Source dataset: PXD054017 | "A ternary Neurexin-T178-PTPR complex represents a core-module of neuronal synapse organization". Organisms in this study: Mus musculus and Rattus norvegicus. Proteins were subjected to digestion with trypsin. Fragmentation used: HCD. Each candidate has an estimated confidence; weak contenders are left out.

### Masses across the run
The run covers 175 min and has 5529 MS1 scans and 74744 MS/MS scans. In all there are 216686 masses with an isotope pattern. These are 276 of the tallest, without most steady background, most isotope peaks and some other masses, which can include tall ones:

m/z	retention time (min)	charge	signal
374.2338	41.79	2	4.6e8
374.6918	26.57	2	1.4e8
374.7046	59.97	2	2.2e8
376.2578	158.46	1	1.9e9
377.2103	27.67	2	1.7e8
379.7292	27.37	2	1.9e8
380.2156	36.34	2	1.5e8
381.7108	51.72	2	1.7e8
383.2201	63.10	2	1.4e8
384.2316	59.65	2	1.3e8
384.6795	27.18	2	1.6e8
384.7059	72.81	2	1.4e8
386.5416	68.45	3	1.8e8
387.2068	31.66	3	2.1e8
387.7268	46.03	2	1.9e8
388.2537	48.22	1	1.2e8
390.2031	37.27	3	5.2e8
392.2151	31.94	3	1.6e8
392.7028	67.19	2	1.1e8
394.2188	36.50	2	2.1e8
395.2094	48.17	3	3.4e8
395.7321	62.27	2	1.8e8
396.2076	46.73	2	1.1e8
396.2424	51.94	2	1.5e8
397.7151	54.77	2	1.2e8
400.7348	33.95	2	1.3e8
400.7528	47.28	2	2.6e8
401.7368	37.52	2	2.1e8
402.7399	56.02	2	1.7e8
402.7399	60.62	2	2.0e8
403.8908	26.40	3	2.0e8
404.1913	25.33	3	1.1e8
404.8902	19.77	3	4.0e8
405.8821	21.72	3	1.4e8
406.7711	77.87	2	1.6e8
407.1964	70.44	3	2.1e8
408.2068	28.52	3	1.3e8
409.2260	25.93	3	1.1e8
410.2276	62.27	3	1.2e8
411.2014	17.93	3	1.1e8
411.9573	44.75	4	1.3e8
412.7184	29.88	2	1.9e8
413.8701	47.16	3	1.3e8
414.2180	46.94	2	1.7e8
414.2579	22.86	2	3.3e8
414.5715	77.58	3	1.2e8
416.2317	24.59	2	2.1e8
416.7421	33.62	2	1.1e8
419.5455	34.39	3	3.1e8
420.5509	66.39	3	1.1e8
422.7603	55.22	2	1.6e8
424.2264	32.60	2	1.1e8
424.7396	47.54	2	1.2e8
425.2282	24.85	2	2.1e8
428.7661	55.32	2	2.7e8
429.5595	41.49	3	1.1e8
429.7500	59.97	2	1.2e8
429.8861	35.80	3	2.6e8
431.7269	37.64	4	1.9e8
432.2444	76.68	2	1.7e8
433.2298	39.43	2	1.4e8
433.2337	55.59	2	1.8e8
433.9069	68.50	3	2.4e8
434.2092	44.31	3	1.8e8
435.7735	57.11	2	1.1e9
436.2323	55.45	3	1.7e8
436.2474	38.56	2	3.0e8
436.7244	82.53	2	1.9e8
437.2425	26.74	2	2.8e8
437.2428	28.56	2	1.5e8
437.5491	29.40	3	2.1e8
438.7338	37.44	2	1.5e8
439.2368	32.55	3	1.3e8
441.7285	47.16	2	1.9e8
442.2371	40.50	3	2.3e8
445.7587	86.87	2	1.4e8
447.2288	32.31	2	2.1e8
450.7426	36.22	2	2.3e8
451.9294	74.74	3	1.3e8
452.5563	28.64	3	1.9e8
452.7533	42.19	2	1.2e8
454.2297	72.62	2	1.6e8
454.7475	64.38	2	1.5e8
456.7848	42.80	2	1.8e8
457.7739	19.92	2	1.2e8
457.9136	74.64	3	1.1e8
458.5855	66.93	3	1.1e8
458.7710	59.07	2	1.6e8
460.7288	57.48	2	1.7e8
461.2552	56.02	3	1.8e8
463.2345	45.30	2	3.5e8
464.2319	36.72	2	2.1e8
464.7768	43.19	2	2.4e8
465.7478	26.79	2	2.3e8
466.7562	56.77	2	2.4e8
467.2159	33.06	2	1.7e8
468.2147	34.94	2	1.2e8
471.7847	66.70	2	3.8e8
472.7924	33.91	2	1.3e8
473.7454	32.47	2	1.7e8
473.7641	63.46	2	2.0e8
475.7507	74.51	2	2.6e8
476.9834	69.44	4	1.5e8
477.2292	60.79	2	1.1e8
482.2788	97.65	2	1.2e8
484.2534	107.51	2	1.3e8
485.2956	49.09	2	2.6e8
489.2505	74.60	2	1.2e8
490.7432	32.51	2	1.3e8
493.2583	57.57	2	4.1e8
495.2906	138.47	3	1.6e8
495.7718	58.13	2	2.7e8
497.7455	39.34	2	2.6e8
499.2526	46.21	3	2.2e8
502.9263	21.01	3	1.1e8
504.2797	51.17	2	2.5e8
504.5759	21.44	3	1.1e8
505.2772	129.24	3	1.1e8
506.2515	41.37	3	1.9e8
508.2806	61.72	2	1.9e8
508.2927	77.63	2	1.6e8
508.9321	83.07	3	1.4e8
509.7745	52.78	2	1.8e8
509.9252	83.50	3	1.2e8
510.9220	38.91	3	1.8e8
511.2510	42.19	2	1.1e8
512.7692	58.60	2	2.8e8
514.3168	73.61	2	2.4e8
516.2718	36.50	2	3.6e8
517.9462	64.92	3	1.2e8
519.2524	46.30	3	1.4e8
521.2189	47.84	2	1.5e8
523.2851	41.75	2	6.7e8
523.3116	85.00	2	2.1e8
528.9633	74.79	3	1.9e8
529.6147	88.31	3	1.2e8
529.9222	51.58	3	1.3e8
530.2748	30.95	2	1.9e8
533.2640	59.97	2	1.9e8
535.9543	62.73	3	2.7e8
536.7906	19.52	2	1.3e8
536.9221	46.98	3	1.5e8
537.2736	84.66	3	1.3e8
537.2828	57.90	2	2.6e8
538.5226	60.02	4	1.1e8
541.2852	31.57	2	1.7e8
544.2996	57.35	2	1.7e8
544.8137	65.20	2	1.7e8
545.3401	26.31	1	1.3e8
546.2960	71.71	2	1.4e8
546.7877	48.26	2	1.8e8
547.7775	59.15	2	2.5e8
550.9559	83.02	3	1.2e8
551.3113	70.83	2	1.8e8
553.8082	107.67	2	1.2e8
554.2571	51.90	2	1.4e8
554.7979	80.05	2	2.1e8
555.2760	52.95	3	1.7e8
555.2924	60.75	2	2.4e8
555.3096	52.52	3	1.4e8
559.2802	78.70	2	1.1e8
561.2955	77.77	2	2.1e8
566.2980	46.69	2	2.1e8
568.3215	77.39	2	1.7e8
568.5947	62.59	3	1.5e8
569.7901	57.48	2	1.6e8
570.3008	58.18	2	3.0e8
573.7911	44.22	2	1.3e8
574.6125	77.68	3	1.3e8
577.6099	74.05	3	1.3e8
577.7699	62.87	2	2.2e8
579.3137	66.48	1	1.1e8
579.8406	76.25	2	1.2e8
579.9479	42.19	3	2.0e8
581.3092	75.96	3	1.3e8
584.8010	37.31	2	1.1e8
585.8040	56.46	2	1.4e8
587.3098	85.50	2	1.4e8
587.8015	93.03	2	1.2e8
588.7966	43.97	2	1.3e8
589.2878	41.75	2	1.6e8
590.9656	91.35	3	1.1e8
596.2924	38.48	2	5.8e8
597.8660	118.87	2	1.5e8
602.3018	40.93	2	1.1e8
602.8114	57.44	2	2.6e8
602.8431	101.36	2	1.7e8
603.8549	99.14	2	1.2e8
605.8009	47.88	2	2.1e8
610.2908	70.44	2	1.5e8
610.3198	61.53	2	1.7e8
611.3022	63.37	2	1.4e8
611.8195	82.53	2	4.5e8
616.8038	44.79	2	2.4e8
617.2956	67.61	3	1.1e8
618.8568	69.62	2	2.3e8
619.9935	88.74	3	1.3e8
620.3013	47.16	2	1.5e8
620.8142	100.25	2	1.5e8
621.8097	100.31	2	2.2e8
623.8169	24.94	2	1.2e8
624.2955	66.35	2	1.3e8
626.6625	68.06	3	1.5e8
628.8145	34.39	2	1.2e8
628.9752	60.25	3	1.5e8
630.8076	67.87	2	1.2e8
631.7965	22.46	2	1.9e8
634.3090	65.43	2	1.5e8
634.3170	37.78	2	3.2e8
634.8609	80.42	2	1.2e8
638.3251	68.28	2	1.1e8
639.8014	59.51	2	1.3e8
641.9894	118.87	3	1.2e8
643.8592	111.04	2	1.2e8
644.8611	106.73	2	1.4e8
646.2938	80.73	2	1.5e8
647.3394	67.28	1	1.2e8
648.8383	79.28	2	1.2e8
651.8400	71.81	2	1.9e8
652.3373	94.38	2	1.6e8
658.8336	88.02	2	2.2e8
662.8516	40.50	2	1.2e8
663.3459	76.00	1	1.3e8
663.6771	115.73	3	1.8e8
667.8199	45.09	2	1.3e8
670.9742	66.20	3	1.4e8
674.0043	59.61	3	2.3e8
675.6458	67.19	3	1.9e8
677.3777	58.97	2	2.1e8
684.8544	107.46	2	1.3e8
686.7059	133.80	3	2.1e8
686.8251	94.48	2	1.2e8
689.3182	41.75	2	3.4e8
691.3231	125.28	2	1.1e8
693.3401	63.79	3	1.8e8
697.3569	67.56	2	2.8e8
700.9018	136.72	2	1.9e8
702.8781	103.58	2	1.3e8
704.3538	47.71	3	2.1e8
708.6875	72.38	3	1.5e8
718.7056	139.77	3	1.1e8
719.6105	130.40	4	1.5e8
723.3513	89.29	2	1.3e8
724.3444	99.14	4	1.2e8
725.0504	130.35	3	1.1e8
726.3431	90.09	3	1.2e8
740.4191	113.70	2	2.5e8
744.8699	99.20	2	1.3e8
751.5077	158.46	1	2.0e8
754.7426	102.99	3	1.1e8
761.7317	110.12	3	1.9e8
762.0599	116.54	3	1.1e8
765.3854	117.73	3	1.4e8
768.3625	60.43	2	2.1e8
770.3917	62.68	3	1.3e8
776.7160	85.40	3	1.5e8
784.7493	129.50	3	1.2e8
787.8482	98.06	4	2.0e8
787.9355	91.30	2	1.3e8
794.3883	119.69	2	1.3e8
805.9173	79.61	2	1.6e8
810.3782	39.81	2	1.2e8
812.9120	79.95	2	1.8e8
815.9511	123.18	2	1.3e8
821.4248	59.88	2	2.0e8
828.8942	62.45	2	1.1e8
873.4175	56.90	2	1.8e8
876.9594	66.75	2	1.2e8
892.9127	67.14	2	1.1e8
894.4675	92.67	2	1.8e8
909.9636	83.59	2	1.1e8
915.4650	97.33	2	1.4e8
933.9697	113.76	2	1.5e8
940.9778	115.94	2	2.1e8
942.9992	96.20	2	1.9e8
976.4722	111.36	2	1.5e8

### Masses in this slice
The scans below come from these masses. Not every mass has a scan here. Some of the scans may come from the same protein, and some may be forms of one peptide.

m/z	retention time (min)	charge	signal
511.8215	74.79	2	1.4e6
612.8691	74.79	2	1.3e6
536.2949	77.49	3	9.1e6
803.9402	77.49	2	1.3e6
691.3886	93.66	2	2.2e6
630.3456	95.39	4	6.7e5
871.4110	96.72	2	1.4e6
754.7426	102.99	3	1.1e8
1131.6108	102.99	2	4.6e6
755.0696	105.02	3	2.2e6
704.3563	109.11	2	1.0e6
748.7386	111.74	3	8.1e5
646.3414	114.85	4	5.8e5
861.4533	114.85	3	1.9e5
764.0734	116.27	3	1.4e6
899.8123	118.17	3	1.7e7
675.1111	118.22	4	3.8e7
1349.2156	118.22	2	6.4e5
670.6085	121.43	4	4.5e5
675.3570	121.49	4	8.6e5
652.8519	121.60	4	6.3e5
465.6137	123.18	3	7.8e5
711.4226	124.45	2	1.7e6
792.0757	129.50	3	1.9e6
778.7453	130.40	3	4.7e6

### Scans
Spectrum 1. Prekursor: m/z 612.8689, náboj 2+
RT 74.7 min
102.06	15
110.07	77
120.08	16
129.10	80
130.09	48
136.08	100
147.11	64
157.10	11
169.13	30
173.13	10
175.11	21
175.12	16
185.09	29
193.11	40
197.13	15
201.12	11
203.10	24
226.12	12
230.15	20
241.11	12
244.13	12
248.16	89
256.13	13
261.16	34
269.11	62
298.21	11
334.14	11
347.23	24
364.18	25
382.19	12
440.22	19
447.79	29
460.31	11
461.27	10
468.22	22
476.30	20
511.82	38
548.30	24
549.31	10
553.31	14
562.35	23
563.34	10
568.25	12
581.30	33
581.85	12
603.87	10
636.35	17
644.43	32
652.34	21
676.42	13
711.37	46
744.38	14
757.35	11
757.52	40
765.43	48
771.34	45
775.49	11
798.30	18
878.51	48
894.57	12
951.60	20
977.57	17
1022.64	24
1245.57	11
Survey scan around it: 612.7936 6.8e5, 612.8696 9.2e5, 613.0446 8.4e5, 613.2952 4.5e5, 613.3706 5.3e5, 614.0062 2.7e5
Candidate: TTAGHLALLVTK
Conf.: confident, 99%
From: Solute carrier family 12 member 5 (Slc12a5, Q91V14)
Fragment ions:
* 110.07 = Imm-H
* 129.10 = y1-H2O
* 130.09 = y1-NH3
* 147.11 = y1
* 173.13 = int. VT-CO
* 175.11 = a2
* 185.09 = b2-H2O
* 201.12 = int. VT
* 203.10 = b2
* 230.15 = y2-H2O
* 248.16 = y2
* 256.13 = b3-H2O
* 298.21 = int. LAL
* 347.23 = y3
* 440.22 = a5
* 447.79 = y8(2+)
* 460.31 = y4
* 468.22 = b5
* 476.30 = y9(2+)
* 511.82 = y10(2+)
* 553.31 = a6
* 562.35 = y11(2+)
* 581.30 = b6
* 644.43 = y6
* 652.34 = b7
* 757.52 = y7
* 765.43 = b8
* 878.51 = b9
* 894.57 = y8
* 951.60 = y9
* 977.57 = b10
* 1022.64 = y10

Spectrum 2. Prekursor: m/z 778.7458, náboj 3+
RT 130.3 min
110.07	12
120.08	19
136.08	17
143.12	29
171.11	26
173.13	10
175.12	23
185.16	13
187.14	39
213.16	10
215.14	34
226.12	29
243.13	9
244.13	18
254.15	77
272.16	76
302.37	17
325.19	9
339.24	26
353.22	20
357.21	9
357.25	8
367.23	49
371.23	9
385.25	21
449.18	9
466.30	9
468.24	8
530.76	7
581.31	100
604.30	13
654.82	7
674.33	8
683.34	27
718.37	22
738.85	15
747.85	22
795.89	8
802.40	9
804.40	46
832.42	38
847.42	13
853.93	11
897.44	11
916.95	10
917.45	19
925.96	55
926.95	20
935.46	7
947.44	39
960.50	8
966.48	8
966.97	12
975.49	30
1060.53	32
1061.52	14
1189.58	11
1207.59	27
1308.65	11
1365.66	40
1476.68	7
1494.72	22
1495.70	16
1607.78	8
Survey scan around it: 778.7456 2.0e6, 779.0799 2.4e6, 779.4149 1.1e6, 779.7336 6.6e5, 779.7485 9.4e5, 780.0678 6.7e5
Candidate: unidentified

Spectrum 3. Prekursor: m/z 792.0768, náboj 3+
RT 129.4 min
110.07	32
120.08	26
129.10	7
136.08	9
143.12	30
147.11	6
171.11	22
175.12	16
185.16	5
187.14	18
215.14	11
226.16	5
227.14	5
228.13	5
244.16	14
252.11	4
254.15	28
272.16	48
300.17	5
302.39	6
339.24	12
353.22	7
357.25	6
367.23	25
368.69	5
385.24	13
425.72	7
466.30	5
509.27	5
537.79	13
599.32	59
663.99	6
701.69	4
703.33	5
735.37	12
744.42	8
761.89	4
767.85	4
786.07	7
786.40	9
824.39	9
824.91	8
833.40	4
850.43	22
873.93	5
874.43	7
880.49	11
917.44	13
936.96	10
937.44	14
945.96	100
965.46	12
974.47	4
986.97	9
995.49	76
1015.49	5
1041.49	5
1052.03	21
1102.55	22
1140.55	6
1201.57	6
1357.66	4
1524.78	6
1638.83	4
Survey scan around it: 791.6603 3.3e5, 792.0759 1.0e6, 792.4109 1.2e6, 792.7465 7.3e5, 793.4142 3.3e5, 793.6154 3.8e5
Candidate: GLTIVGSVLEGTFLDNHPQAQR plus a sodium ion in place of a proton (+21.982 Da), site not determined
Conf.: probable, 90%
From: Solute carrier family 12 member 5 (Slc12a5, Q91V14)
Fragment ions:
* 110.07 = Imm-H
* 120.08 = Imm-F
* 143.12 = a2
* 171.11 = b2
* 175.12 = y1
* 187.14 = int. LT-CO
* 215.14 = int. LT
* 244.16 = a3
* 252.11 = int. NH
* 254.15 = b3-H2O
* 272.16 = b3
* 300.17 = y5(2+)
* 357.25 = a4
* 367.23 = b4-H2O
* 368.69 = y6(2+)
* 385.24 = b4
* 425.72 = y7(2+)
* 466.30 = b5-H2O
* 599.32 = y5
* 701.69 = y19(3+)
* 735.37 = y20(3+)
* 767.85 = y13(2+)
* 786.07 = precursor-H2O(3+)
* 786.40 = precursor-NH3(3+)
* 824.39 = y14(2+)
* 824.91 = y14(2+)+i
* 833.40 = y7-NH3
* 850.43 = y7
* 873.93 = y15(2+)
* 874.43 = y15(2+)+i
* 917.44 = y16(2+)
* 937.44 = y17-NH3(2+)
* 945.96 = y17(2+)
* 965.46 = y8
* 986.97 = y18-NH3(2+)
* 995.49 = y18(2+)
* 1052.03 = y19(2+)
* 1102.55 = y20(2+)
* 1524.78 = b15
* 1638.83 = b16

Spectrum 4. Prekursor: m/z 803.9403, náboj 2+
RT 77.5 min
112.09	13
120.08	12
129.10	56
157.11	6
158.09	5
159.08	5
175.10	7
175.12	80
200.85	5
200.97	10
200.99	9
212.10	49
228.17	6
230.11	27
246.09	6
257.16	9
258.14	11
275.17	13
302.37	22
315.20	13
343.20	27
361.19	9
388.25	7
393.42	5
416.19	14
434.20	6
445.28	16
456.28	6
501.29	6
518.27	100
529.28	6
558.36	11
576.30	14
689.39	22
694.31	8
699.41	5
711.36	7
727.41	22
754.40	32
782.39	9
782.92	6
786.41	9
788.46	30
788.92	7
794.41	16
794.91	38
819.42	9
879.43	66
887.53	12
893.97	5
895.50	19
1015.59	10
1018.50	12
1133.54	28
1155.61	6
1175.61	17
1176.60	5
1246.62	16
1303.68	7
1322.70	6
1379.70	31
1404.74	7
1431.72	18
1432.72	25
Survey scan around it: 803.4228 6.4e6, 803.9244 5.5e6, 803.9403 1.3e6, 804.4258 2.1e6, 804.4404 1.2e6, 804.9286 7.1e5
Candidate: VKGFC[+57.0215]QVVISSNLR
Conf.: confident, 99%
From: Solute carrier family 12 member 5 (Slc12a5, Q91V14)
Fragment ions:
* 112.09 = Imm-R-NH3
* 120.08 = Imm-F
* 157.11 = y1-H2O
* 158.09 = y1-NH3
* 175.12 = y1
* 228.17 = b2
* 576.30 = y5
* 689.39 = y6
* 754.40 = y13(2+)
* 788.46 = y7
* 794.91 = precursor-H2O(2+)
* 819.42 = b7
* 887.53 = y8
* 1015.59 = y9
* 1175.61 = y10
* 1322.70 = y11
* 1379.70 = y12
* 1432.72 = b13

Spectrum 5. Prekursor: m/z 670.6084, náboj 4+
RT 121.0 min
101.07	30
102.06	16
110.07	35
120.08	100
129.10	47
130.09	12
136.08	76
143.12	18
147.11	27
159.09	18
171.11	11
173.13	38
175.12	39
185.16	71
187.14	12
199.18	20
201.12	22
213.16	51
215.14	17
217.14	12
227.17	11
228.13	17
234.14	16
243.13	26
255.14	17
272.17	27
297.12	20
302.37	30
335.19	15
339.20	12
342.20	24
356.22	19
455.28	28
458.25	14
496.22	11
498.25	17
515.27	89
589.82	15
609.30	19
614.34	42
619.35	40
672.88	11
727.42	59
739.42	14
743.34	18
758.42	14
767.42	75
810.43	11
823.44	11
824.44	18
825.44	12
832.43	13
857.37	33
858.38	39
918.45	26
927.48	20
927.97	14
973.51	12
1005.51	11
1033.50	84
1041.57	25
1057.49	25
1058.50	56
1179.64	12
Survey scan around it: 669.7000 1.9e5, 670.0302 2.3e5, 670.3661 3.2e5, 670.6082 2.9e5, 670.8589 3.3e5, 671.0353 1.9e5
Candidate: DGVSHLIQS[-18.0106]GGLGGLQHNTVLVGWPR
Conf.: likely, 65%
Other possibilities: DGVS[-18.0106]HLIQSGGLGGLQHNTVLVGWPR (unlikely, 5%); D[-18.0106]GVSHLIQSGGLGGLQHNTVLVGWPR (unlikely, 5%); something else (unlikely, 25%)
The peaks do not settle the modification site.
From: Solute carrier family 12 member 5 (Slc12a5, Q91V14), if the peptide is right
Fragment ions under the best match:
* 101.07 = Imm-Q
* 110.07 = Imm-H
* 159.09 = Imm-W
* 175.12 = y1
* 228.13 = int. GGL
* 255.14 = y2-NH3
* 272.17 = y2
* 458.25 = y3
* 496.22 = b5
* 498.25 = y4-NH3
* 515.27 = y4
* 589.82 = y10(2+)
* 609.30 = b6
* 614.34 = y5
* 727.42 = y6
* 758.42 = y14-H2O(2+)
* 767.42 = y14(2+)
* 832.43 = b8-H2O
* 918.45 = b19-H2O(2+)
* 927.48 = b19(2+)
* 1005.51 = a11
* 1033.50 = b11
* 1041.57 = y9

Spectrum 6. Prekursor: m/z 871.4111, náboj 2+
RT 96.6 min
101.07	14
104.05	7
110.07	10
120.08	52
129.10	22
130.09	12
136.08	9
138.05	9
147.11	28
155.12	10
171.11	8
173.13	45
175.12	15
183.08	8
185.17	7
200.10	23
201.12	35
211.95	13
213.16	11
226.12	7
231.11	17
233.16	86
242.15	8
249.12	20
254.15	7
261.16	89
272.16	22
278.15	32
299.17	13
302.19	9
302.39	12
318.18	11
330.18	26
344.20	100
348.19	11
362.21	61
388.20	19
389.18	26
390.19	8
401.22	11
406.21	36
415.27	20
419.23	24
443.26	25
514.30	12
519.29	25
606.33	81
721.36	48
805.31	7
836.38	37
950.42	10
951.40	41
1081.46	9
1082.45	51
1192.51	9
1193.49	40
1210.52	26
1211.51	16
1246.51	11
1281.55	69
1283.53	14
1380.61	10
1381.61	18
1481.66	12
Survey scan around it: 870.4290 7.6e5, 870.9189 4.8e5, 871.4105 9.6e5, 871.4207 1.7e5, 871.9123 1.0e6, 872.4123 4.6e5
Candidate: IFTVAQMDDN[+0.9840]SIQMK
Conf.: confident, 99%
From: Solute carrier family 12 member 5 (Slc12a5, Q91V14) (or a close relative)
Fragment ions:
* 101.07 = Imm-Q
* 104.05 = Imm-M
* 120.08 = Imm-F
* 129.10 = y1-H2O
* 130.09 = y1-NH3
* 147.11 = y1
* 171.11 = int. VA
* 173.13 = int. TV-CO
* 200.10 = int. AQ
* 201.12 = int. TV
* 231.11 = int. FT-H2O
* 233.16 = a2
* 242.15 = int. IQ
* 249.12 = int. FT
* 254.15 = int. TVA-H2O
* 261.16 = b2
* 272.16 = int. TVA
* 278.15 = y2
* 299.17 = int. VAQ
* 330.18 = int. FTV-H2O
* 344.20 = b3-H2O
* 348.19 = int. FTV
* 362.21 = b3
* 388.20 = y3-H2O
* 389.18 = y3-NH3
* 390.19 = y3-NH3+i
* 406.21 = y3
* 419.23 = int. FTVA
* 443.26 = b4-H2O
* 514.30 = b5-H2O
* 519.29 = y4
* 606.33 = y5
* 721.36 = y6
* 836.38 = y7
* 951.40 = y8
* 1082.45 = y9
* 1192.51 = y10-H2O
* 1193.49 = y10-NH3
* 1281.55 = y11
* 1380.61 = y12
* 1481.66 = y13

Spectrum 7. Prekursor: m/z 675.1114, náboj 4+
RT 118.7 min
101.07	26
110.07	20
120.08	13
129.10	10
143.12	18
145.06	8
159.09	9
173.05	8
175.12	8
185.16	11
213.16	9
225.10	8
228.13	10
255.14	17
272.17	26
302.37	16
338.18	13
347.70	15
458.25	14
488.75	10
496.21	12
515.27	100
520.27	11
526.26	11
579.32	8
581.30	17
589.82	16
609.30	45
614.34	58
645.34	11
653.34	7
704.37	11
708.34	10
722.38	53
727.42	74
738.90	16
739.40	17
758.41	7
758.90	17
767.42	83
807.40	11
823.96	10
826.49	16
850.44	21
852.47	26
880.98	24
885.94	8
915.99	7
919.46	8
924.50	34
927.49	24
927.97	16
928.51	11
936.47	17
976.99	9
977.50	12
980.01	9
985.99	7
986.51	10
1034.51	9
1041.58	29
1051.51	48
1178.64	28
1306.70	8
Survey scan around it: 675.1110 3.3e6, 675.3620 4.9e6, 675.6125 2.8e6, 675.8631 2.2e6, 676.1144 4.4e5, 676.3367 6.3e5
Candidate: DGVSHLIQSGGLGGLQHNTVLVGWPR
Conf.: confident, 99%
From: Solute carrier family 12 member 5 (Slc12a5, Q91V14)
Fragment ions:
* 101.07 = Imm-Q
* 110.07 = Imm-H
* 145.06 = a2
* 159.09 = Imm-W
* 173.05 = b2
* 175.12 = y1
* 185.16 = int. VL-CO
* 213.16 = int. VL
* 225.10 = int. SH
* 228.13 = int. GGL
* 255.14 = y2-NH3
* 272.17 = y2
* 338.18 = int. SHL
* 458.25 = y3
* 488.75 = b10-H2O(2+)
* 496.21 = b5
* 515.27 = y4
* 526.26 = b11(2+)
* 581.30 = a6
* 589.82 = y10(2+)
* 609.30 = b6
* 614.34 = y5
* 645.34 = y11-NH3(2+)
* 704.37 = b7-H2O
* 722.38 = b7
* 727.42 = y6
* 738.90 = y13(2+)
* 739.40 = y13(2+)+i
* 758.41 = y14-H2O(2+)
* 758.90 = y14-NH3(2+)
* 767.42 = y14(2+)
* 823.96 = y15(2+)
* 826.49 = y7
* 850.44 = b8
* 852.47 = y16(2+)
* 880.98 = y17(2+)
* 885.94 = b18(2+)
* 915.99 = y18-NH3(2+)
* 919.46 = b9-H2O
* 924.50 = y18(2+)
* 936.47 = b19(2+)
* 976.99 = b20-H2O(2+)
* 977.50 = b20-H2O(2+)+i
* 980.01 = y19-NH3(2+)
* 985.99 = b20(2+)
* 986.51 = b20(2+)+i
* 1041.58 = y9
* 1051.51 = b11
* 1178.64 = y10
* 1306.70 = y11

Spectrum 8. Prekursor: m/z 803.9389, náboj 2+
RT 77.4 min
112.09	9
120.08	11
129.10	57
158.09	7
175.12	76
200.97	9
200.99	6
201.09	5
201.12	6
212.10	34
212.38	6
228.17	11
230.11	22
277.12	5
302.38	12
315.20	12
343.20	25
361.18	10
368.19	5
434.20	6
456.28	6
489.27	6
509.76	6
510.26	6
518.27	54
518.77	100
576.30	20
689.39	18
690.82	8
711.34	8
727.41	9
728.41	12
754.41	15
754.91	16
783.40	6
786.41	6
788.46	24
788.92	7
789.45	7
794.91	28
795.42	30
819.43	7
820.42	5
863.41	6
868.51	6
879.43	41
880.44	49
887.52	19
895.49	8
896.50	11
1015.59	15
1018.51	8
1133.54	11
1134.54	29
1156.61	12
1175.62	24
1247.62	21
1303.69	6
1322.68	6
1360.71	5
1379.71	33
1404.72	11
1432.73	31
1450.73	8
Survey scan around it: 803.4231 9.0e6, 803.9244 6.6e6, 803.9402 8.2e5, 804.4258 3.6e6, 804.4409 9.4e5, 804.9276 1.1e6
The same precursor as scan 4 and at about the same time. Shared peaks include that scan's y6, y7, y8, y9, y10, y11, y12 and y13(2+).
Candidate: VKGFC[+57.0215]QVVISSNLR
Conf.: confident, 99%
From: Solute carrier family 12 member 5 (Slc12a5, Q91V14)
Fragment ions:
* 112.09 = Imm-R-NH3
* 120.08 = Imm-F
* 158.09 = y1-NH3
* 175.12 = y1
* 228.17 = b2
* 489.27 = y4
* 576.30 = y5
* 689.39 = y6
* 754.41 = y13(2+)
* 754.91 = y13(2+)+i
* 788.46 = y7
* 794.91 = precursor-H2O(2+)
* 795.42 = precursor-NH3(2+)
* 819.43 = b7
* 820.42 = b7+i
* 887.52 = y8
* 1015.59 = y9
* 1175.62 = y10
* 1322.68 = y11
* 1379.71 = y12
* 1432.73 = b13

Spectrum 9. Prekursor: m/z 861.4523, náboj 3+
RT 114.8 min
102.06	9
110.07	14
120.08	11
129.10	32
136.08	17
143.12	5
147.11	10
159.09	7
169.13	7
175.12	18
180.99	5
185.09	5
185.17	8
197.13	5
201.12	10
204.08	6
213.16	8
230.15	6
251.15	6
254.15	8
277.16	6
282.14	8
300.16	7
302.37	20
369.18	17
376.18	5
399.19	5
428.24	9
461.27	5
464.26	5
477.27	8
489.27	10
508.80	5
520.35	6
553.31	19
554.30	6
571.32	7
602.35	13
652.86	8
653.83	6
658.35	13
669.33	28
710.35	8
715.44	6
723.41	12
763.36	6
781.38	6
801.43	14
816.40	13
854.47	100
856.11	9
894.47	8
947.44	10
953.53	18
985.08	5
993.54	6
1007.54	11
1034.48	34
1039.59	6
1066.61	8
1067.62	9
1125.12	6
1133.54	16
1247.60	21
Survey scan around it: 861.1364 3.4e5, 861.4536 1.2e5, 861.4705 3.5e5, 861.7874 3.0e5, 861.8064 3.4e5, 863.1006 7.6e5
Candidate: ETTAGHLALLVTKNVSMFPGNPER
Conf.: confident, 99%
From: Solute carrier family 12 member 5 (Slc12a5, Q91V14)
Fragment ions:
* 102.06 = a1
* 110.07 = Imm-H
* 120.08 = Imm-F
* 175.12 = y1
* 669.33 = y6
* 710.35 = b7
* 763.36 = b8-H2O
* 781.38 = b8
* 816.40 = y7
* 894.47 = b9
* 947.44 = y8
* 993.54 = y18(2+)
* 1007.54 = b10
* 1034.48 = y9
* 1133.54 = y10
* 1247.60 = y11

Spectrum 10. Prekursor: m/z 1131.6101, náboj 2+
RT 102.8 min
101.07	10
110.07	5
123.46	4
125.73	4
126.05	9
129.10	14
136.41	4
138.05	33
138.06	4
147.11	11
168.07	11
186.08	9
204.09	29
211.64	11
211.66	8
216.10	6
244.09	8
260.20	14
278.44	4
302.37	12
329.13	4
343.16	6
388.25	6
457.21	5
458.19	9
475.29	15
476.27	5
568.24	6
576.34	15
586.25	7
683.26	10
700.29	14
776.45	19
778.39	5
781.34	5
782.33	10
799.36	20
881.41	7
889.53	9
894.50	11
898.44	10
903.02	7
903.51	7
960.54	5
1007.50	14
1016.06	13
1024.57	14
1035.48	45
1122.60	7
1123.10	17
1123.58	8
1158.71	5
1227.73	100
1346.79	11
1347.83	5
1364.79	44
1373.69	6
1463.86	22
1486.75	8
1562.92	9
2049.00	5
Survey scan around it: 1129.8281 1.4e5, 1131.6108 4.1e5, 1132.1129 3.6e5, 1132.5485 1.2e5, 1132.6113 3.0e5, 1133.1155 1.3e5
Candidate: VDQDQNVVHPQLLSLTSQLK
Conf.: confident, 99%
From: Solute carrier family 12 member 5 (Slc12a5, Q91V14)
Fragment ions:
* 101.07 = Imm-Q
* 110.07 = Imm-H
* 129.10 = y1-H2O
* 147.11 = y1
* 216.10 = int. SQ
* 244.09 = int. DQ
* 260.20 = y2
* 343.16 = b3
* 388.25 = y3
* 457.21 = int. DQNV
* 458.19 = b4
* 475.29 = y4
* 568.24 = b5-H2O
* 576.34 = y5
* 586.25 = b5
* 683.26 = b6-NH3
* 700.29 = b6
* 776.45 = y7
* 778.39 = b14-H2O(2+)
* 781.34 = b7-H2O
* 782.33 = b7-NH3
* 799.36 = b7
* 881.41 = b8-NH3
* 889.53 = y8
* 898.44 = b8
* 903.02 = y16(2+)
* 960.54 = y17(2+)
* 1007.50 = a9
* 1016.06 = y18-NH3(2+)
* 1024.57 = y18(2+)
* 1035.48 = b9
* 1122.60 = precursor-H2O(2+)
* 1123.10 = precursor-NH3(2+)
* 1227.73 = y11
* 1346.79 = y12-H2O
* 1364.79 = y12
* 1373.69 = b12
* 1463.86 = y13
* 1486.75 = b13
* 1562.92 = y14

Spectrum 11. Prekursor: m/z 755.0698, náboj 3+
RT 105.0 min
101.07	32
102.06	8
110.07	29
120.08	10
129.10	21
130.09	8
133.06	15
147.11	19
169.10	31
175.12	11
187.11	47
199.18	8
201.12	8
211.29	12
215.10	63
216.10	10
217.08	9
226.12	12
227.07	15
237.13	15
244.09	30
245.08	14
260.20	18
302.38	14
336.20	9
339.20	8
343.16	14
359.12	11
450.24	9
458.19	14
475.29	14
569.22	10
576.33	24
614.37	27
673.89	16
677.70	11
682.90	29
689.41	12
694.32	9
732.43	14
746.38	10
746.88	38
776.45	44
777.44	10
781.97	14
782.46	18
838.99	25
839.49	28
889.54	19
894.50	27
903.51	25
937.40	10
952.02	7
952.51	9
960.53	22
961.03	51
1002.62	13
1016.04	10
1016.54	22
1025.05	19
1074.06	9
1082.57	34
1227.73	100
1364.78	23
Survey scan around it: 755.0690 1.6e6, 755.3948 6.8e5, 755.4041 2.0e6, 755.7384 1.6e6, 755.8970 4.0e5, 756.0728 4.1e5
Compared with scan 10, the neutral mass is about 0.98 Da heavier. The peaks in common include that scan's y1, y2, y4, y5, y7, y8, y11 and y12. Shifted by that mass, divided by the ion's charge: scan 10's y16(2+) to 903.51, y17(2+) to 961.03, y18(2+) to 1025.05.
Candidate: VDQDQN[+0.9840]VVHPQLLSLTSQLK
Conf.: possible, 50%
Other possibilities: VDQDQ[+0.9840]NVVHPQLLSLTSQLK (possible, 45%)
The peaks do not settle the modification site.
From: Solute carrier family 12 member 5 (Slc12a5, Q91V14)
Fragment ions under the best match:
* 101.07 = Imm-Q
* 110.07 = Imm-H
* 129.10 = y1-H2O
* 130.09 = y1-NH3
* 147.11 = y1
* 187.11 = a2
* 201.12 = int. LS
* 215.10 = b2
* 216.10 = int. SQ
* 226.12 = int. PQ
* 237.13 = int. VH
* 244.09 = int. DQ
* 260.20 = y2
* 336.20 = y6-H2O(2+)
* 339.20 = int. PQL
* 343.16 = b3
* 359.12 = int. DQD
* 458.19 = b4
* 475.29 = y4
* 569.22 = b5-NH3
* 576.33 = y5
* 614.37 = y11(2+)
* 673.89 = y12-H2O(2+)
* 682.90 = y12(2+)
* 689.41 = y6
* 732.43 = y13(2+)
* 776.45 = y7
* 781.97 = y14(2+)
* 782.46 = y14(2+)+i
* 889.54 = y8
* 894.50 = y16-H2O(2+)
* 903.51 = y16(2+)
* 952.02 = y17-H2O(2+)
* 952.51 = y17-NH3(2+)
* 961.03 = y17(2+)
* 1002.62 = y9
* 1016.04 = y18-H2O(2+)
* 1016.54 = y18-NH3(2+)
* 1025.05 = y18(2+)
* 1074.06 = y19-NH3(2+)
* 1082.57 = y19(2+)
* 1227.73 = y11
* 1364.78 = y12

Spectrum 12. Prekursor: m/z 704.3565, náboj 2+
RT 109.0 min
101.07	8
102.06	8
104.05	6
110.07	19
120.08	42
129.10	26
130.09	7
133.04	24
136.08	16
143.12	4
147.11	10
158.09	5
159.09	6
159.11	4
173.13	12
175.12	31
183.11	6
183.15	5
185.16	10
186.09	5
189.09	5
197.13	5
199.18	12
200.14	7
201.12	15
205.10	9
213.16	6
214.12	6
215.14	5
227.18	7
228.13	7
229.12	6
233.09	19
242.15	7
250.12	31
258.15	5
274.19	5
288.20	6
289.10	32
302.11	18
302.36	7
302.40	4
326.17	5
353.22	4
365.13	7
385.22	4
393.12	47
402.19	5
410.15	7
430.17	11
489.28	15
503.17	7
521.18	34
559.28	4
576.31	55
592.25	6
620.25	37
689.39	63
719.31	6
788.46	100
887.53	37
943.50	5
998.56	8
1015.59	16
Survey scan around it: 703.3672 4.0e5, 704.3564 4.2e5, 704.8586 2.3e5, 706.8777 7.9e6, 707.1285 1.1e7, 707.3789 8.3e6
Against scan 8, this peptide measures about 199.16 Da lighter. Shared peaks include that scan's y1, y4, y5, y6, y7, y8 and y9. Moved by the same mass: that scan's b7 to 620.25 (b5 here).
Candidate: [+27.9949]-GFC[+57.0215]QVVISSNLR
Conf.: probable, 90%
From: Solute carrier family 12 member 5 (Slc12a5, Q91V14)
Fragment ions:
* 101.07 = Imm-Q
* 120.08 = Imm-F
* 133.04 = Imm-C(cam)
* 158.09 = y1-NH3
* 173.13 = int. IS-CO
* 175.12 = y1
* 183.11 = int. IS-H2O
* 185.16 = int. VI-CO
* 200.14 = int. QV-CO
* 201.12 = int. IS
* 205.10 = a2
* 213.16 = int. VI
* 228.13 = int. QV
* 233.09 = b2
* 288.20 = y2
* 289.10 = int. C[+57.0215]Q
* 365.13 = a3
* 385.22 = y3-NH3
* 393.12 = b3
* 402.19 = int. ISSN
* 489.28 = y4
* 503.17 = b4-H2O
* 521.18 = b4
* 559.28 = y5-NH3
* 576.31 = y5
* 592.25 = a5
* 620.25 = b5
* 689.39 = y6
* 719.31 = b6
* 788.46 = y7
* 887.53 = y8
* 998.56 = y9-NH3
* 1015.59 = y9

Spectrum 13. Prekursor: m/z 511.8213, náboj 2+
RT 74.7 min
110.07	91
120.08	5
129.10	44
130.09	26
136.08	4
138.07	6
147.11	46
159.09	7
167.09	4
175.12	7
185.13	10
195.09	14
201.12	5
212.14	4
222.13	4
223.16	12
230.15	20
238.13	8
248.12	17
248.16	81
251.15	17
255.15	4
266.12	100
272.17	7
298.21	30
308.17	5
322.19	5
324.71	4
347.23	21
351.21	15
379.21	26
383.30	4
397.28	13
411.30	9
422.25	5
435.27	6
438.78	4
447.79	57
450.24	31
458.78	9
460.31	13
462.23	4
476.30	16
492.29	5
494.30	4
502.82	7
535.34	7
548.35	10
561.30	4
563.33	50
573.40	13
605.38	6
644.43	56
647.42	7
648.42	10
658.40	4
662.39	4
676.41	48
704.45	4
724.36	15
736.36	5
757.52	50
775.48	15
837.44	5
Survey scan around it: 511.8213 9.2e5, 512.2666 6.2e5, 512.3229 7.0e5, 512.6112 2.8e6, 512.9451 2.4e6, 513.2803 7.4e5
Against scan 1, the neutral mass is about 202.10 Da lighter. The two peak together, so the shorter may have broken off the longer in the ion source. Shared peaks include scan 1's y1, y2, y3, y4, y6, y7, y8(2+) and y9(2+). Moved by the same mass: scan 1's b5 to 266.12 (b3 here), b6 to 379.21 (b4 here), b7 to 450.24 (b5 here), b8 to 563.33 (b6 here), b9 to 676.41 (b7 here).
Candidate: AGHLALLVTK
Conf.: confident, 99%
From: Solute carrier family 12 member 5 (Slc12a5, Q91V14)
Fragment ions:
* 110.07 = Imm-H
* 129.10 = y1-H2O
* 130.09 = y1-NH3
* 147.11 = y1
* 167.09 = int. GH-CO
* 185.13 = int. LA
* 195.09 = int. GH
* 201.12 = int. VT
* 223.16 = int. HL-CO
* 230.15 = y2-H2O
* 238.13 = a3
* 248.12 = b3-H2O
* 248.16 = y2
* 251.15 = int. HL
* 266.12 = b3
* 298.21 = int. LAL
* 308.17 = int. GHL
* 322.19 = int. HLA
* 347.23 = y3
* 351.21 = a4
* 379.21 = b4
* 397.28 = int. ALLV
* 411.30 = int. LALL
* 422.25 = a5
* 435.27 = int. HLAL
* 447.79 = y8(2+)
* 450.24 = b5
* 460.31 = y4
* 476.30 = y9(2+)
* 502.82 = precursor-H2O(2+)
* 535.34 = a6
* 563.33 = b6
* 573.40 = y5
* 644.43 = y6
* 648.42 = a7
* 658.40 = b7-H2O
* 676.41 = b7
* 757.52 = y7
* 775.48 = b8

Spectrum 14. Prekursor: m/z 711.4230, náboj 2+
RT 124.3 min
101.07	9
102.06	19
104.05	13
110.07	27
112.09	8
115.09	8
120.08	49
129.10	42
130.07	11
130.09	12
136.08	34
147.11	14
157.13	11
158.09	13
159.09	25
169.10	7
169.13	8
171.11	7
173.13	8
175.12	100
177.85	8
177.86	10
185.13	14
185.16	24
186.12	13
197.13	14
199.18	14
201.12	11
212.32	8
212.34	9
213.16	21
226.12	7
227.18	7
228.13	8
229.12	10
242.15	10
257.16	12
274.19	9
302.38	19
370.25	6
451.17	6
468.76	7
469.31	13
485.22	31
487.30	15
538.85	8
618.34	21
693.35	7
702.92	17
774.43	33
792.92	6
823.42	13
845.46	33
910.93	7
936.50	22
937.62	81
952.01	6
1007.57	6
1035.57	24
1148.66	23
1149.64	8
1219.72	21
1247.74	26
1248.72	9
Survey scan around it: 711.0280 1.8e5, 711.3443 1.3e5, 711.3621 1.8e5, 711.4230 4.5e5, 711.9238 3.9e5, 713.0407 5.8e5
Candidate: [+27.9949]-NWRPQLLVLVR
Conf.: possible, 40%
Other possibilities: something else (possible, 60%)
From: Solute carrier family 12 member 5 (Slc12a5, Q91V14), if the peptide is right
Fragment ions:
* 101.07 = Imm-Q
* 112.09 = Imm-R-NH3
* 158.09 = y1-NH3
* 159.09 = Imm-W
* 175.12 = y1
* 257.16 = y2-NH3
* 274.19 = y2
* 370.25 = y3-NH3
* 468.76 = b7(2+)
* 469.31 = y8(2+)
* 485.22 = b3
* 538.85 = y9-NH3(2+)
* 702.92 = precursor-NH3(2+)
* 823.42 = b6
* 936.50 = b7
* 937.62 = y8
* 1007.57 = a8
* 1035.57 = b8
* 1148.66 = b9
* 1149.64 = b9+i
* 1219.72 = a10
* 1247.74 = b10

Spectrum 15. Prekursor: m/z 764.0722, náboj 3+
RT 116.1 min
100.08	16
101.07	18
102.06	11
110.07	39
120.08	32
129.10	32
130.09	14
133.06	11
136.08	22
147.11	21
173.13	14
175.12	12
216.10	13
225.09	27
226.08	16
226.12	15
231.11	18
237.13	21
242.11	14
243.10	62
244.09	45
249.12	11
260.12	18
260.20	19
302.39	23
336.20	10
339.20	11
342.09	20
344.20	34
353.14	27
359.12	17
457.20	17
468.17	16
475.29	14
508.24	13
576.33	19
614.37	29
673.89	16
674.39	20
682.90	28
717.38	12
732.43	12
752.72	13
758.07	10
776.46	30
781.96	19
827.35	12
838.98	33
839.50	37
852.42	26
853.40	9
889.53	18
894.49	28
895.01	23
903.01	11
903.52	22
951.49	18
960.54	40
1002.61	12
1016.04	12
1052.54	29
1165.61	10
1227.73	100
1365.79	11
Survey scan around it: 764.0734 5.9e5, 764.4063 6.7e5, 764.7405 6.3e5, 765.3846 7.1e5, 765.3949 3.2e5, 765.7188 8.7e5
Relative to scan 10, the neutral mass is about 27.99 Da heavier. Recurring here: that scan's y2, y4, y5, y7, y8, y11, y16(2+) and y17(2+). Moved by the same mass: that scan's b7 to 827.35.
Candidate: [+27.9949]-VDQDQNVVHPQLLSLTSQLK
Conf.: likely, 75%
Other possibilities: something else (unlikely, 25%)
From: Solute carrier family 12 member 5 (Slc12a5, Q91V14), if the peptide is right
Fragment ions:
* 100.08 = a1
* 101.07 = Imm-Q
* 110.07 = Imm-H
* 129.10 = y1-H2O
* 130.09 = y1-NH3
* 147.11 = y1
* 216.10 = int. SQ
* 225.09 = b2-H2O
* 226.12 = int. PQ
* 237.13 = int. VH
* 243.10 = b2
* 244.09 = int. DQ
* 260.20 = y2
* 336.20 = y6-H2O(2+)
* 339.20 = int. PQL
* 353.14 = b3-H2O
* 359.12 = int. DQD
* 457.20 = int. DQNV
* 468.17 = b4-H2O
* 475.29 = y4
* 576.33 = y5
* 614.37 = y11(2+)
* 673.89 = y12-H2O(2+)
* 674.39 = y12-H2O(2+)+i
* 682.90 = y12(2+)
* 732.43 = y13(2+)
* 758.07 = precursor-H2O(3+)
* 776.46 = y7
* 781.96 = y14(2+)
* 827.35 = b7
* 838.98 = y15(2+)
* 839.50 = y15(2+)+i
* 889.53 = y8
* 894.49 = y16-NH3(2+)
* 903.01 = y16(2+)
* 903.52 = y16(2+)+i
* 960.54 = y17(2+)
* 1002.61 = y9
* 1227.73 = y11

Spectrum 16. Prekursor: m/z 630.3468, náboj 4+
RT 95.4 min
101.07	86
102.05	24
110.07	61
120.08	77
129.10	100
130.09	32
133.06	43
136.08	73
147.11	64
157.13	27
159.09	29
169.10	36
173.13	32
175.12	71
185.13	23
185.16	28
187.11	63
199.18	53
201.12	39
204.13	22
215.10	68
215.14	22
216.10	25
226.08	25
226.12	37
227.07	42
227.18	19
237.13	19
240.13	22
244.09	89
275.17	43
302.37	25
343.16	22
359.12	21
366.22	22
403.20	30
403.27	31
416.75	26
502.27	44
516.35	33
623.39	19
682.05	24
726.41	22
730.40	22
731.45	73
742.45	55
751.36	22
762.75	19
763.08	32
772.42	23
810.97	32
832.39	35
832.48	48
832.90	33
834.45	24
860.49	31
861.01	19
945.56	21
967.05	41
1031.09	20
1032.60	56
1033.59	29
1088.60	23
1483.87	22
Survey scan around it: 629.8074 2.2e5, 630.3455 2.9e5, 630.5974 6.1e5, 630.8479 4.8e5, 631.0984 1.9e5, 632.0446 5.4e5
Compared with scan 10, this peptide measures about 256.15 Da heavier. Recurring here: scan 10's b3 and y1. Shifted by that mass: scan 10's y2 to 516.35 (y5 here), y4 to 731.45 (y7 here), y5 to 832.48 (y8 here), y7 to 1032.60 (y10 here), y11 to 1483.87 (y14 here).
Candidate: VDQDQNVVHPQLLSLTSQLKAGK
Conf.: confident, 99%
From: Solute carrier family 12 member 5 (Slc12a5, Q91V14)
Fragment ions:
* 101.07 = Imm-Q
* 110.07 = Imm-H
* 129.10 = y1-H2O
* 130.09 = y1-NH3
* 147.11 = y1
* 187.11 = a2
* 204.13 = y2
* 215.10 = b2
* 275.17 = y3
* 343.16 = b3
* 359.12 = int. DQD
* 366.22 = y7(2+)
* 403.27 = y4
* 416.75 = y8(2+)
* 516.35 = y5
* 731.45 = y7
* 742.45 = y14(2+)
* 772.42 = b21(3+)
* 810.97 = y15(2+)
* 832.48 = y8
* 860.49 = y16(2+)
* 945.56 = y9
* 967.05 = y18(2+)
* 1031.09 = y19(2+)
* 1032.60 = y10
* 1033.59 = y10+i
* 1088.60 = y20(2+)
* 1483.87 = y14

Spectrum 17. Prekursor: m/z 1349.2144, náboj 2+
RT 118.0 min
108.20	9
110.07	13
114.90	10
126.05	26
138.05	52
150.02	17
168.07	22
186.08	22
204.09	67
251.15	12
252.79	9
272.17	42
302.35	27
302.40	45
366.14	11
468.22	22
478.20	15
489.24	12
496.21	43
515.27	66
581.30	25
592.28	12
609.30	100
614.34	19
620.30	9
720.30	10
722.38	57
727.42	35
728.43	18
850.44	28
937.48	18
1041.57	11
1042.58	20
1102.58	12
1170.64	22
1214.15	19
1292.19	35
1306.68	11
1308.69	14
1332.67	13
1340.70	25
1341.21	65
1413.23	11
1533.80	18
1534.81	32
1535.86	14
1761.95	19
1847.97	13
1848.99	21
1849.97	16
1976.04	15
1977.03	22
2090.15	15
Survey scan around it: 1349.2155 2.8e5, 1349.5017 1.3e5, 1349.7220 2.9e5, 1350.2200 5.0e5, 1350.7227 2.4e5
Same neutral mass as scan 7, in a different charge state. Shared peaks include scan 7's b7, b8, y2, y4, y5, y6, y9 and y11.
Candidate: DGVSHLIQSGGLGGLQHNTVLVGWPR
Conf.: probable, 90%
From: Solute carrier family 12 member 5 (Slc12a5, Q91V14)
Fragment ions:
* 110.07 = Imm-H
* 251.15 = int. HL
* 272.17 = y2
* 468.22 = a5
* 478.20 = b5-H2O
* 496.21 = b5
* 515.27 = y4
* 581.30 = a6
* 609.30 = b6
* 614.34 = y5
* 722.38 = b7
* 727.42 = y6
* 728.43 = y6+i
* 850.44 = b8
* 937.48 = b9
* 1041.57 = y9
* 1306.68 = y11
* 1340.70 = precursor-NH3(2+)
* 1341.21 = precursor-NH3(2+)+i
* 1533.80 = y14
* 1534.81 = y14+i
* 1847.97 = y18
* 1848.99 = y18+i
* 1849.97 = y18+2i
* 1976.04 = y19
* 1977.03 = y19+i

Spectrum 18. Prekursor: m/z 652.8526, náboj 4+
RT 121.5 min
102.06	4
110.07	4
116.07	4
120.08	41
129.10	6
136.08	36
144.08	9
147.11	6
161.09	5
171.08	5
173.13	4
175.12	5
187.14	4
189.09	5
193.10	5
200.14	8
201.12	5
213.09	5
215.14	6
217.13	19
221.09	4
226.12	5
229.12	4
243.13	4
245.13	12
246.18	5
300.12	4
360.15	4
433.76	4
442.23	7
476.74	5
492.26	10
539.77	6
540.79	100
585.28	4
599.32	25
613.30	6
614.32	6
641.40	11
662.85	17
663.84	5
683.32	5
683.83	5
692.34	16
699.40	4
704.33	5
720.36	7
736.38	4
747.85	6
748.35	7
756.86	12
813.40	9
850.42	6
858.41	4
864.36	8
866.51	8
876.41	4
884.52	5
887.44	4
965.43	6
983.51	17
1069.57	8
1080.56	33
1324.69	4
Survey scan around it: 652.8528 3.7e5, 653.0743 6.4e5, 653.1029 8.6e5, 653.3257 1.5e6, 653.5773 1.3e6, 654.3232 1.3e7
Relative to scan 3, the neutral mass is about 234.17 Da heavier. The peaks in common include scan 3's y1, y5 and y7.
Candidate: AGKGLTIVGSVLEGTFLDNHPQAQR
Conf.: confident, 99%
From: Solute carrier family 12 member 5 (Slc12a5, Q91V14)
Fragment ions:
* 102.06 = Imm-E
* 110.07 = Imm-H
* 120.08 = b3-H2O(2+)
* 175.12 = y1
* 433.76 = b10-H2O(2+)
* 539.77 = y9(2+)
* 599.32 = y5
* 613.30 = y10(2+)
* 641.40 = b7
* 663.84 = y11(2+)
* 683.83 = y12-NH3(2+)
* 692.34 = y12(2+)
* 736.38 = y6
* 747.85 = y13-H2O(2+)
* 748.35 = y13-NH3(2+)
* 756.86 = y13(2+)
* 813.40 = y14(2+)
* 850.42 = y7
* 866.51 = b10-H2O
* 884.52 = b10

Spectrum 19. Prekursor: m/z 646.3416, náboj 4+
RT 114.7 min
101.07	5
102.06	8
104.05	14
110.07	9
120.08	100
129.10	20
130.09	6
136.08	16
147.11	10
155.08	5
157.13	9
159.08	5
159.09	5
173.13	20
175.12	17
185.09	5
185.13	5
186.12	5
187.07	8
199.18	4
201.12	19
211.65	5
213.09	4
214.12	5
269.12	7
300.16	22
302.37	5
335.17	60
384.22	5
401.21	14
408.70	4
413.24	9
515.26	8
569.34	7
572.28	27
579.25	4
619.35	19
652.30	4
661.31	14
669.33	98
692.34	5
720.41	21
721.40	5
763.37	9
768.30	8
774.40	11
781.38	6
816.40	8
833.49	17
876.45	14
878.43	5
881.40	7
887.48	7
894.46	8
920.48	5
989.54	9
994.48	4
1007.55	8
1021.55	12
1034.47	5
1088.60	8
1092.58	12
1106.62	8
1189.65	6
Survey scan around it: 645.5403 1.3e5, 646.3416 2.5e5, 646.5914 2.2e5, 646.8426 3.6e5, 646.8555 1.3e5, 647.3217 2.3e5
Same neutral mass as scan 9, at another charge and at about the same time. Shared peaks include scan 9's b8, b9, b10, y1, y6, y7 and y9.
Candidate: ETTAGHLALLVTKNVSMFPGNPER
Conf.: probable, 90%
From: Solute carrier family 12 member 5 (Slc12a5, Q91V14)
Fragment ions:
* 102.06 = a1
* 104.05 = Imm-M
* 110.07 = Imm-H
* 120.08 = Imm-F
* 155.08 = int. PG
* 157.13 = int. LA-CO
* 173.13 = int. VT-CO
* 175.12 = y1
* 185.13 = int. LA
* 186.12 = int. NV-CO
* 201.12 = int. VT
* 213.09 = b2-H2O
* 214.12 = int. NV
* 269.12 = int. PGN
* 335.17 = y6(2+)
* 401.21 = y3
* 408.70 = y7(2+)
* 515.26 = y4
* 572.28 = y5
* 579.25 = b6-H2O
* 652.30 = y6-NH3
* 669.33 = y6
* 692.34 = b7-H2O
* 763.37 = b8-H2O
* 781.38 = b8
* 816.40 = y7
* 876.45 = b9-H2O
* 894.46 = b9
* 989.54 = b10-H2O
* 1007.55 = b10
* 1034.47 = y9
* 1088.60 = b11-H2O
* 1106.62 = b11
* 1189.65 = b12-H2O

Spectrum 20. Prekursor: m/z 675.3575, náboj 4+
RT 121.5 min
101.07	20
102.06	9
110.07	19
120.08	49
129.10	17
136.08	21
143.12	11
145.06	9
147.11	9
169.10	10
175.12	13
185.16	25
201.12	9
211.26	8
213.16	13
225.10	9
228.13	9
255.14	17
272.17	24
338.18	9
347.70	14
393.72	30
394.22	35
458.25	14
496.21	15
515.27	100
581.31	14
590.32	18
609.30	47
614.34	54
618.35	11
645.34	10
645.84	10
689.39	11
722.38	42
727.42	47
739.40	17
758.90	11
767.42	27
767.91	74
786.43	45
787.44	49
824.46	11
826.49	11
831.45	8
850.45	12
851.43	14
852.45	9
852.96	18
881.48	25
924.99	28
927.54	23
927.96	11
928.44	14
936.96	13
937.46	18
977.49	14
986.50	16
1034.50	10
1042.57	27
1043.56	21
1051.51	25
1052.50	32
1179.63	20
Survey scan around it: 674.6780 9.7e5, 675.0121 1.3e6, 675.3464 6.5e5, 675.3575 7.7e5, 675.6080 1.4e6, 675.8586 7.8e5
Relative to scan 7, this peptide measures about 0.98 Da heavier. Recurring here: scan 7's b11, y1, y2, y3, y4, y5, y6 and y7. Moved by the same mass, divided by the ion's charge: scan 7's b19(2+) to 936.96, b20(2+) to 986.50, y9 to 1042.57, y10 to 1179.63, y10(2+) to 590.32.
Candidate: DGVSHLIQSGGLGGLQHN[+0.9840]TVLVGWPR
Conf.: confident, 99%
From: Solute carrier family 12 member 5 (Slc12a5, Q91V14)
Fragment ions:
* 101.07 = Imm-Q
* 110.07 = Imm-H
* 145.06 = a2
* 175.12 = y1
* 185.16 = int. VL-CO
* 201.12 = int. TV
* 213.16 = int. VL
* 225.10 = int. SH
* 228.13 = int. GGL
* 255.14 = y2-NH3
* 272.17 = y2
* 338.18 = int. SHL
* 458.25 = y3
* 496.21 = b5
* 515.27 = y4
* 581.31 = y10-H2O(2+)
* 590.32 = y10(2+)
* 609.30 = b6
* 614.34 = y5
* 645.34 = y11-H2O(2+)
* 645.84 = y11-H2O(2+)+i
* 722.38 = b7
* 727.42 = y6
* 739.40 = y13(2+)
* 758.90 = y14-H2O(2+)
* 767.91 = y14(2+)
* 824.46 = y15(2+)
* 826.49 = y7
* 850.45 = b8
* 852.96 = y16(2+)
* 881.48 = y17(2+)
* 924.99 = y18(2+)
* 927.54 = y8
* 927.96 = b19-H2O(2+)
* 928.44 = b19-NH3(2+)
* 936.96 = b19(2+)
* 937.46 = b9
* 986.50 = b20(2+)
* 1034.50 = b11-NH3
* 1042.57 = y9
* 1043.56 = y9+i
* 1051.51 = b11
* 1052.50 = b11+i
* 1179.63 = y10

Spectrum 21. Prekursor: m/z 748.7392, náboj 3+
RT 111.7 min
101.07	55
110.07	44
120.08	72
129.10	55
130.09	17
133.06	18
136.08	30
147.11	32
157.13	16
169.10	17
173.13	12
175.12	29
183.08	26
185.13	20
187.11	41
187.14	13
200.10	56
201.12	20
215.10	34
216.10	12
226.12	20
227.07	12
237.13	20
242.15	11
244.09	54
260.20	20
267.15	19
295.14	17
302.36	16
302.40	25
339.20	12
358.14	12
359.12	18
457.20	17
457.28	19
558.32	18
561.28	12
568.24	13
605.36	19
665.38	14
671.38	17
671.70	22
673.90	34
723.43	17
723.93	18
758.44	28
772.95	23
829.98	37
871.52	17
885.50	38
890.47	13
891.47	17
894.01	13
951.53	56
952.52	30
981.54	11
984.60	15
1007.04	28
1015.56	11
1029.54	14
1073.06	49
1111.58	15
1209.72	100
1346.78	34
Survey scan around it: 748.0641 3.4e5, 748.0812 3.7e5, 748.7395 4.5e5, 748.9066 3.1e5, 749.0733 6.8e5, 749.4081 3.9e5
Against scan 10, this peptide measures about 18.01 Da lighter. Recurring here: scan 10's y1 and y2. Moved by the same mass: scan 10's y4 to 457.28, y5 to 558.32, y7 to 758.44, y8 to 871.52, y11 to 1209.72.
Candidate: VDQDQNVVHPQLLSLTS[-18.0106]QLK
Conf.: likely, 80%
Other possibilities: VDQDQNVVHPQLLSLT[-18.0106]SQLK (unlikely, 5%)
The peaks do not settle the modification site.
From: Solute carrier family 12 member 5 (Slc12a5, Q91V14)
Fragment ions under the best match:
* 101.07 = Imm-Q
* 110.07 = Imm-H
* 129.10 = y1-H2O
* 130.09 = y1-NH3
* 147.11 = y1
* 173.13 = int. LS-CO
* 187.11 = a2
* 201.12 = int. LS
* 215.10 = b2
* 216.10 = int. DQ-CO
* 226.12 = int. PQ
* 237.13 = int. VH
* 242.15 = int. QL
* 244.09 = int. DQ
* 260.20 = y2
* 339.20 = int. PQL
* 358.14 = int. DQN
* 359.12 = int. DQD
* 457.20 = int. DQNV
* 457.28 = y4
* 558.32 = y5
* 568.24 = b5-H2O
* 605.36 = y11(2+)
* 665.38 = y12-NH3(2+)
* 673.90 = y12(2+)
* 723.43 = y13(2+)
* 723.93 = y13(2+)+i
* 758.44 = y7
* 772.95 = y14(2+)
* 829.98 = y15(2+)
* 871.52 = y8
* 885.50 = y16-NH3(2+)
* 894.01 = y16(2+)
* 951.53 = y17(2+)
* 984.60 = y9
* 1007.04 = y18-NH3(2+)
* 1015.56 = y18(2+)
* 1073.06 = y19(2+)
* 1209.72 = y11
* 1346.78 = y12

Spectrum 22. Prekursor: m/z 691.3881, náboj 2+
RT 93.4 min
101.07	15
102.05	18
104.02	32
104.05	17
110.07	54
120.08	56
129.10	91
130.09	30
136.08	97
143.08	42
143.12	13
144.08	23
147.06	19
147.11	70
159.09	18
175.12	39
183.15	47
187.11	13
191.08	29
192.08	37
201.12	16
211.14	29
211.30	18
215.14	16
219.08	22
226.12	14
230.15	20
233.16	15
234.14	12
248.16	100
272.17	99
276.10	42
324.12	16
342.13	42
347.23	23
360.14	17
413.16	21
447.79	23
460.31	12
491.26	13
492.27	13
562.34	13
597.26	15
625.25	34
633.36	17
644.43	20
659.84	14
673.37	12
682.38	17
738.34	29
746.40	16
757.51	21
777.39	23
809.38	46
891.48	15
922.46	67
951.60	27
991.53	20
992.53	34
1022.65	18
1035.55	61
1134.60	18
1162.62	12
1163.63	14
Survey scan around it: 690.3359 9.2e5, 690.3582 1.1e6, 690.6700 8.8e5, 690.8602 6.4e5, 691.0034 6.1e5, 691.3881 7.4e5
Relative to scan 1, the neutral mass is about 157.04 Da heavier. The peaks in common include scan 1's y2, y3, y4, y6, y7, y8(2+), y9 and y11(2+). Moved by the same mass: scan 1's b2 to 360.14 (b3 here), b5 to 625.25 (b6 here), b6 to 738.34 (b7 here), b7 to 809.38 (b8 here), b8 to 922.46 (b9 here).
Candidate: [+27.9949]-ETTAGHLALLVTK
Conf.: possible, 55%
Other possibilities: ET[+27.9949]TAGHLALLVTK (unlikely, 25%); something else (unlikely, 20%)
The peaks do not settle the modification site.
From: Solute carrier family 12 member 5 (Slc12a5, Q91V14)
Fragment ions under the best match:
* 102.05 = Imm-E
* 110.07 = Imm-H
* 129.10 = y1-H2O
* 130.09 = y1-NH3
* 147.11 = y1
* 201.12 = int. VT
* 230.15 = y2-H2O
* 248.16 = y2
* 342.13 = b3-H2O
* 347.23 = y3
* 360.14 = b3
* 413.16 = b4-H2O
* 447.79 = y8(2+)
* 460.31 = y4
* 562.34 = y11(2+)
* 597.26 = a6
* 625.25 = b6
* 644.43 = y6
* 682.38 = precursor-H2O(2+)
* 738.34 = b7
* 757.51 = y7
* 809.38 = b8
* 922.46 = b9
* 951.60 = y9
* 1035.55 = b10
* 1134.60 = b11

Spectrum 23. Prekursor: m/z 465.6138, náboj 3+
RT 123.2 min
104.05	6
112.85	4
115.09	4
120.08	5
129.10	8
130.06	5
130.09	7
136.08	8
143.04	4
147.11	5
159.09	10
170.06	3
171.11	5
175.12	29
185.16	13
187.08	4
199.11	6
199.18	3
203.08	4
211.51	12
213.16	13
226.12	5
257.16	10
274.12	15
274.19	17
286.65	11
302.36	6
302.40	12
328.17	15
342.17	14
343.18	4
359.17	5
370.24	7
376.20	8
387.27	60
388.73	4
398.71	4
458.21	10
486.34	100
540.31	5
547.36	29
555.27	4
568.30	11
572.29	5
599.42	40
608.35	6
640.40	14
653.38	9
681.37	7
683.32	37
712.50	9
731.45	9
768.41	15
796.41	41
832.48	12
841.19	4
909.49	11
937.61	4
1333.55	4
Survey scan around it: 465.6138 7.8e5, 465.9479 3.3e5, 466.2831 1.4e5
Candidate: N[+0.9840]WRPQLLVLVR
Conf.: confident, 99%
From: Solute carrier family 12 member 5 (Slc12a5, Q91V14)
Fragment ions:
* 159.09 = Imm-W
* 175.12 = y1
* 185.16 = int. LV-CO
* 213.16 = int. LV
* 226.12 = int. PQ
* 257.16 = y2-NH3
* 274.12 = a2
* 274.19 = y2
* 342.17 = b5(2+)
* 343.18 = int. WR
* 370.24 = y3-NH3
* 387.27 = y3
* 398.71 = b6(2+)
* 458.21 = b3
* 486.34 = y4
* 547.36 = y9(2+)
* 555.27 = b4
* 568.30 = int. WRPQ
* 599.42 = y5
* 640.40 = y10(2+)
* 683.32 = b5
* 712.50 = y6
* 768.41 = a6
* 796.41 = b6
* 909.49 = b7
* 937.61 = y8

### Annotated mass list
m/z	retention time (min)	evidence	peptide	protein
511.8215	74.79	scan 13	AGHLALLVTK	Slc12a5
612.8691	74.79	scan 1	TTAGHLALLVTK	Slc12a5
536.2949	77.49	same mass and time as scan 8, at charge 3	VKGFC[+57.0215]QVVISSNLR	Slc12a5
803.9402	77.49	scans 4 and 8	VKGFC[+57.0215]QVVISSNLR	Slc12a5
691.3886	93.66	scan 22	[+27.9949]-ETTAGHLALLVTK (site uncertain)	Slc12a5
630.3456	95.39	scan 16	VDQDQNVVHPQLLSLTSQLKAGK	Slc12a5
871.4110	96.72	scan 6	IFTVAQMDDN[+0.9840]SIQMK	Slc12a5 (or a close relative)
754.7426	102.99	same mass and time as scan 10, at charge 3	VDQDQNVVHPQLLSLTSQLK	Slc12a5
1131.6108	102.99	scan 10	VDQDQNVVHPQLLSLTSQLK	Slc12a5
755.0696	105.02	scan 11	VDQDQN[+0.9840]VVHPQLLSLTSQLK (site uncertain)	Slc12a5
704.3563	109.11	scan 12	[+27.9949]-GFC[+57.0215]QVVISSNLR	Slc12a5
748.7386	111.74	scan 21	VDQDQNVVHPQLLSLTS[-18.0106]QLK (site uncertain)	Slc12a5
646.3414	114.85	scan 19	ETTAGHLALLVTKNVSMFPGNPER	Slc12a5
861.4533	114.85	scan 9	ETTAGHLALLVTKNVSMFPGNPER	Slc12a5
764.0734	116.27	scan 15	[+27.9949]-VDQDQNVVHPQLLSLTSQLK (uncertain)	Slc12a5, if the peptide is right
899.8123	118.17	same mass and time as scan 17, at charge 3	DGVSHLIQSGGLGGLQHNTVLVGWPR	Slc12a5
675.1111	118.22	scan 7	DGVSHLIQSGGLGGLQHNTVLVGWPR	Slc12a5
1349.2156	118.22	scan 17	DGVSHLIQSGGLGGLQHNTVLVGWPR	Slc12a5
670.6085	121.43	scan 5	DGVSHLIQS[-18.0106]GGLGGLQHNTVLVGWPR (uncertain)	Slc12a5, if the peptide is right
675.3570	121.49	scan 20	DGVSHLIQSGGLGGLQHN[+0.9840]TVLVGWPR	Slc12a5
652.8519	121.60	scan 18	AGKGLTIVGSVLEGTFLDNHPQAQR	Slc12a5
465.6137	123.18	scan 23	N[+0.9840]WRPQLLVLVR	Slc12a5
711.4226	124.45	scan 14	[+27.9949]-NWRPQLLVLVR (only a guess)	Slc12a5, if the peptide is right
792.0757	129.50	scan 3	GLTIVGSVLEGTFLDNHPQAQR plus a sodium ion in place of a proton (+21.982 Da), site not determined	Slc12a5
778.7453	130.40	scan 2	not assigned	-

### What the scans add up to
- Scans 1, 3, 4, 6, 7, 8, 9, 10, 11, 12, 13, 16, 17, 18, 19, 20, 21, 22 and 23: 13 peptides of Solute carrier family 12 member 5 (Slc12a5, Q91V14). These scans cover residues 692-747, 761-800, 820-843 and 881-895 of its 1138 residues. 1 of the peptides could also come from a close relative. Scans 5, 14 and 15 may belong here too.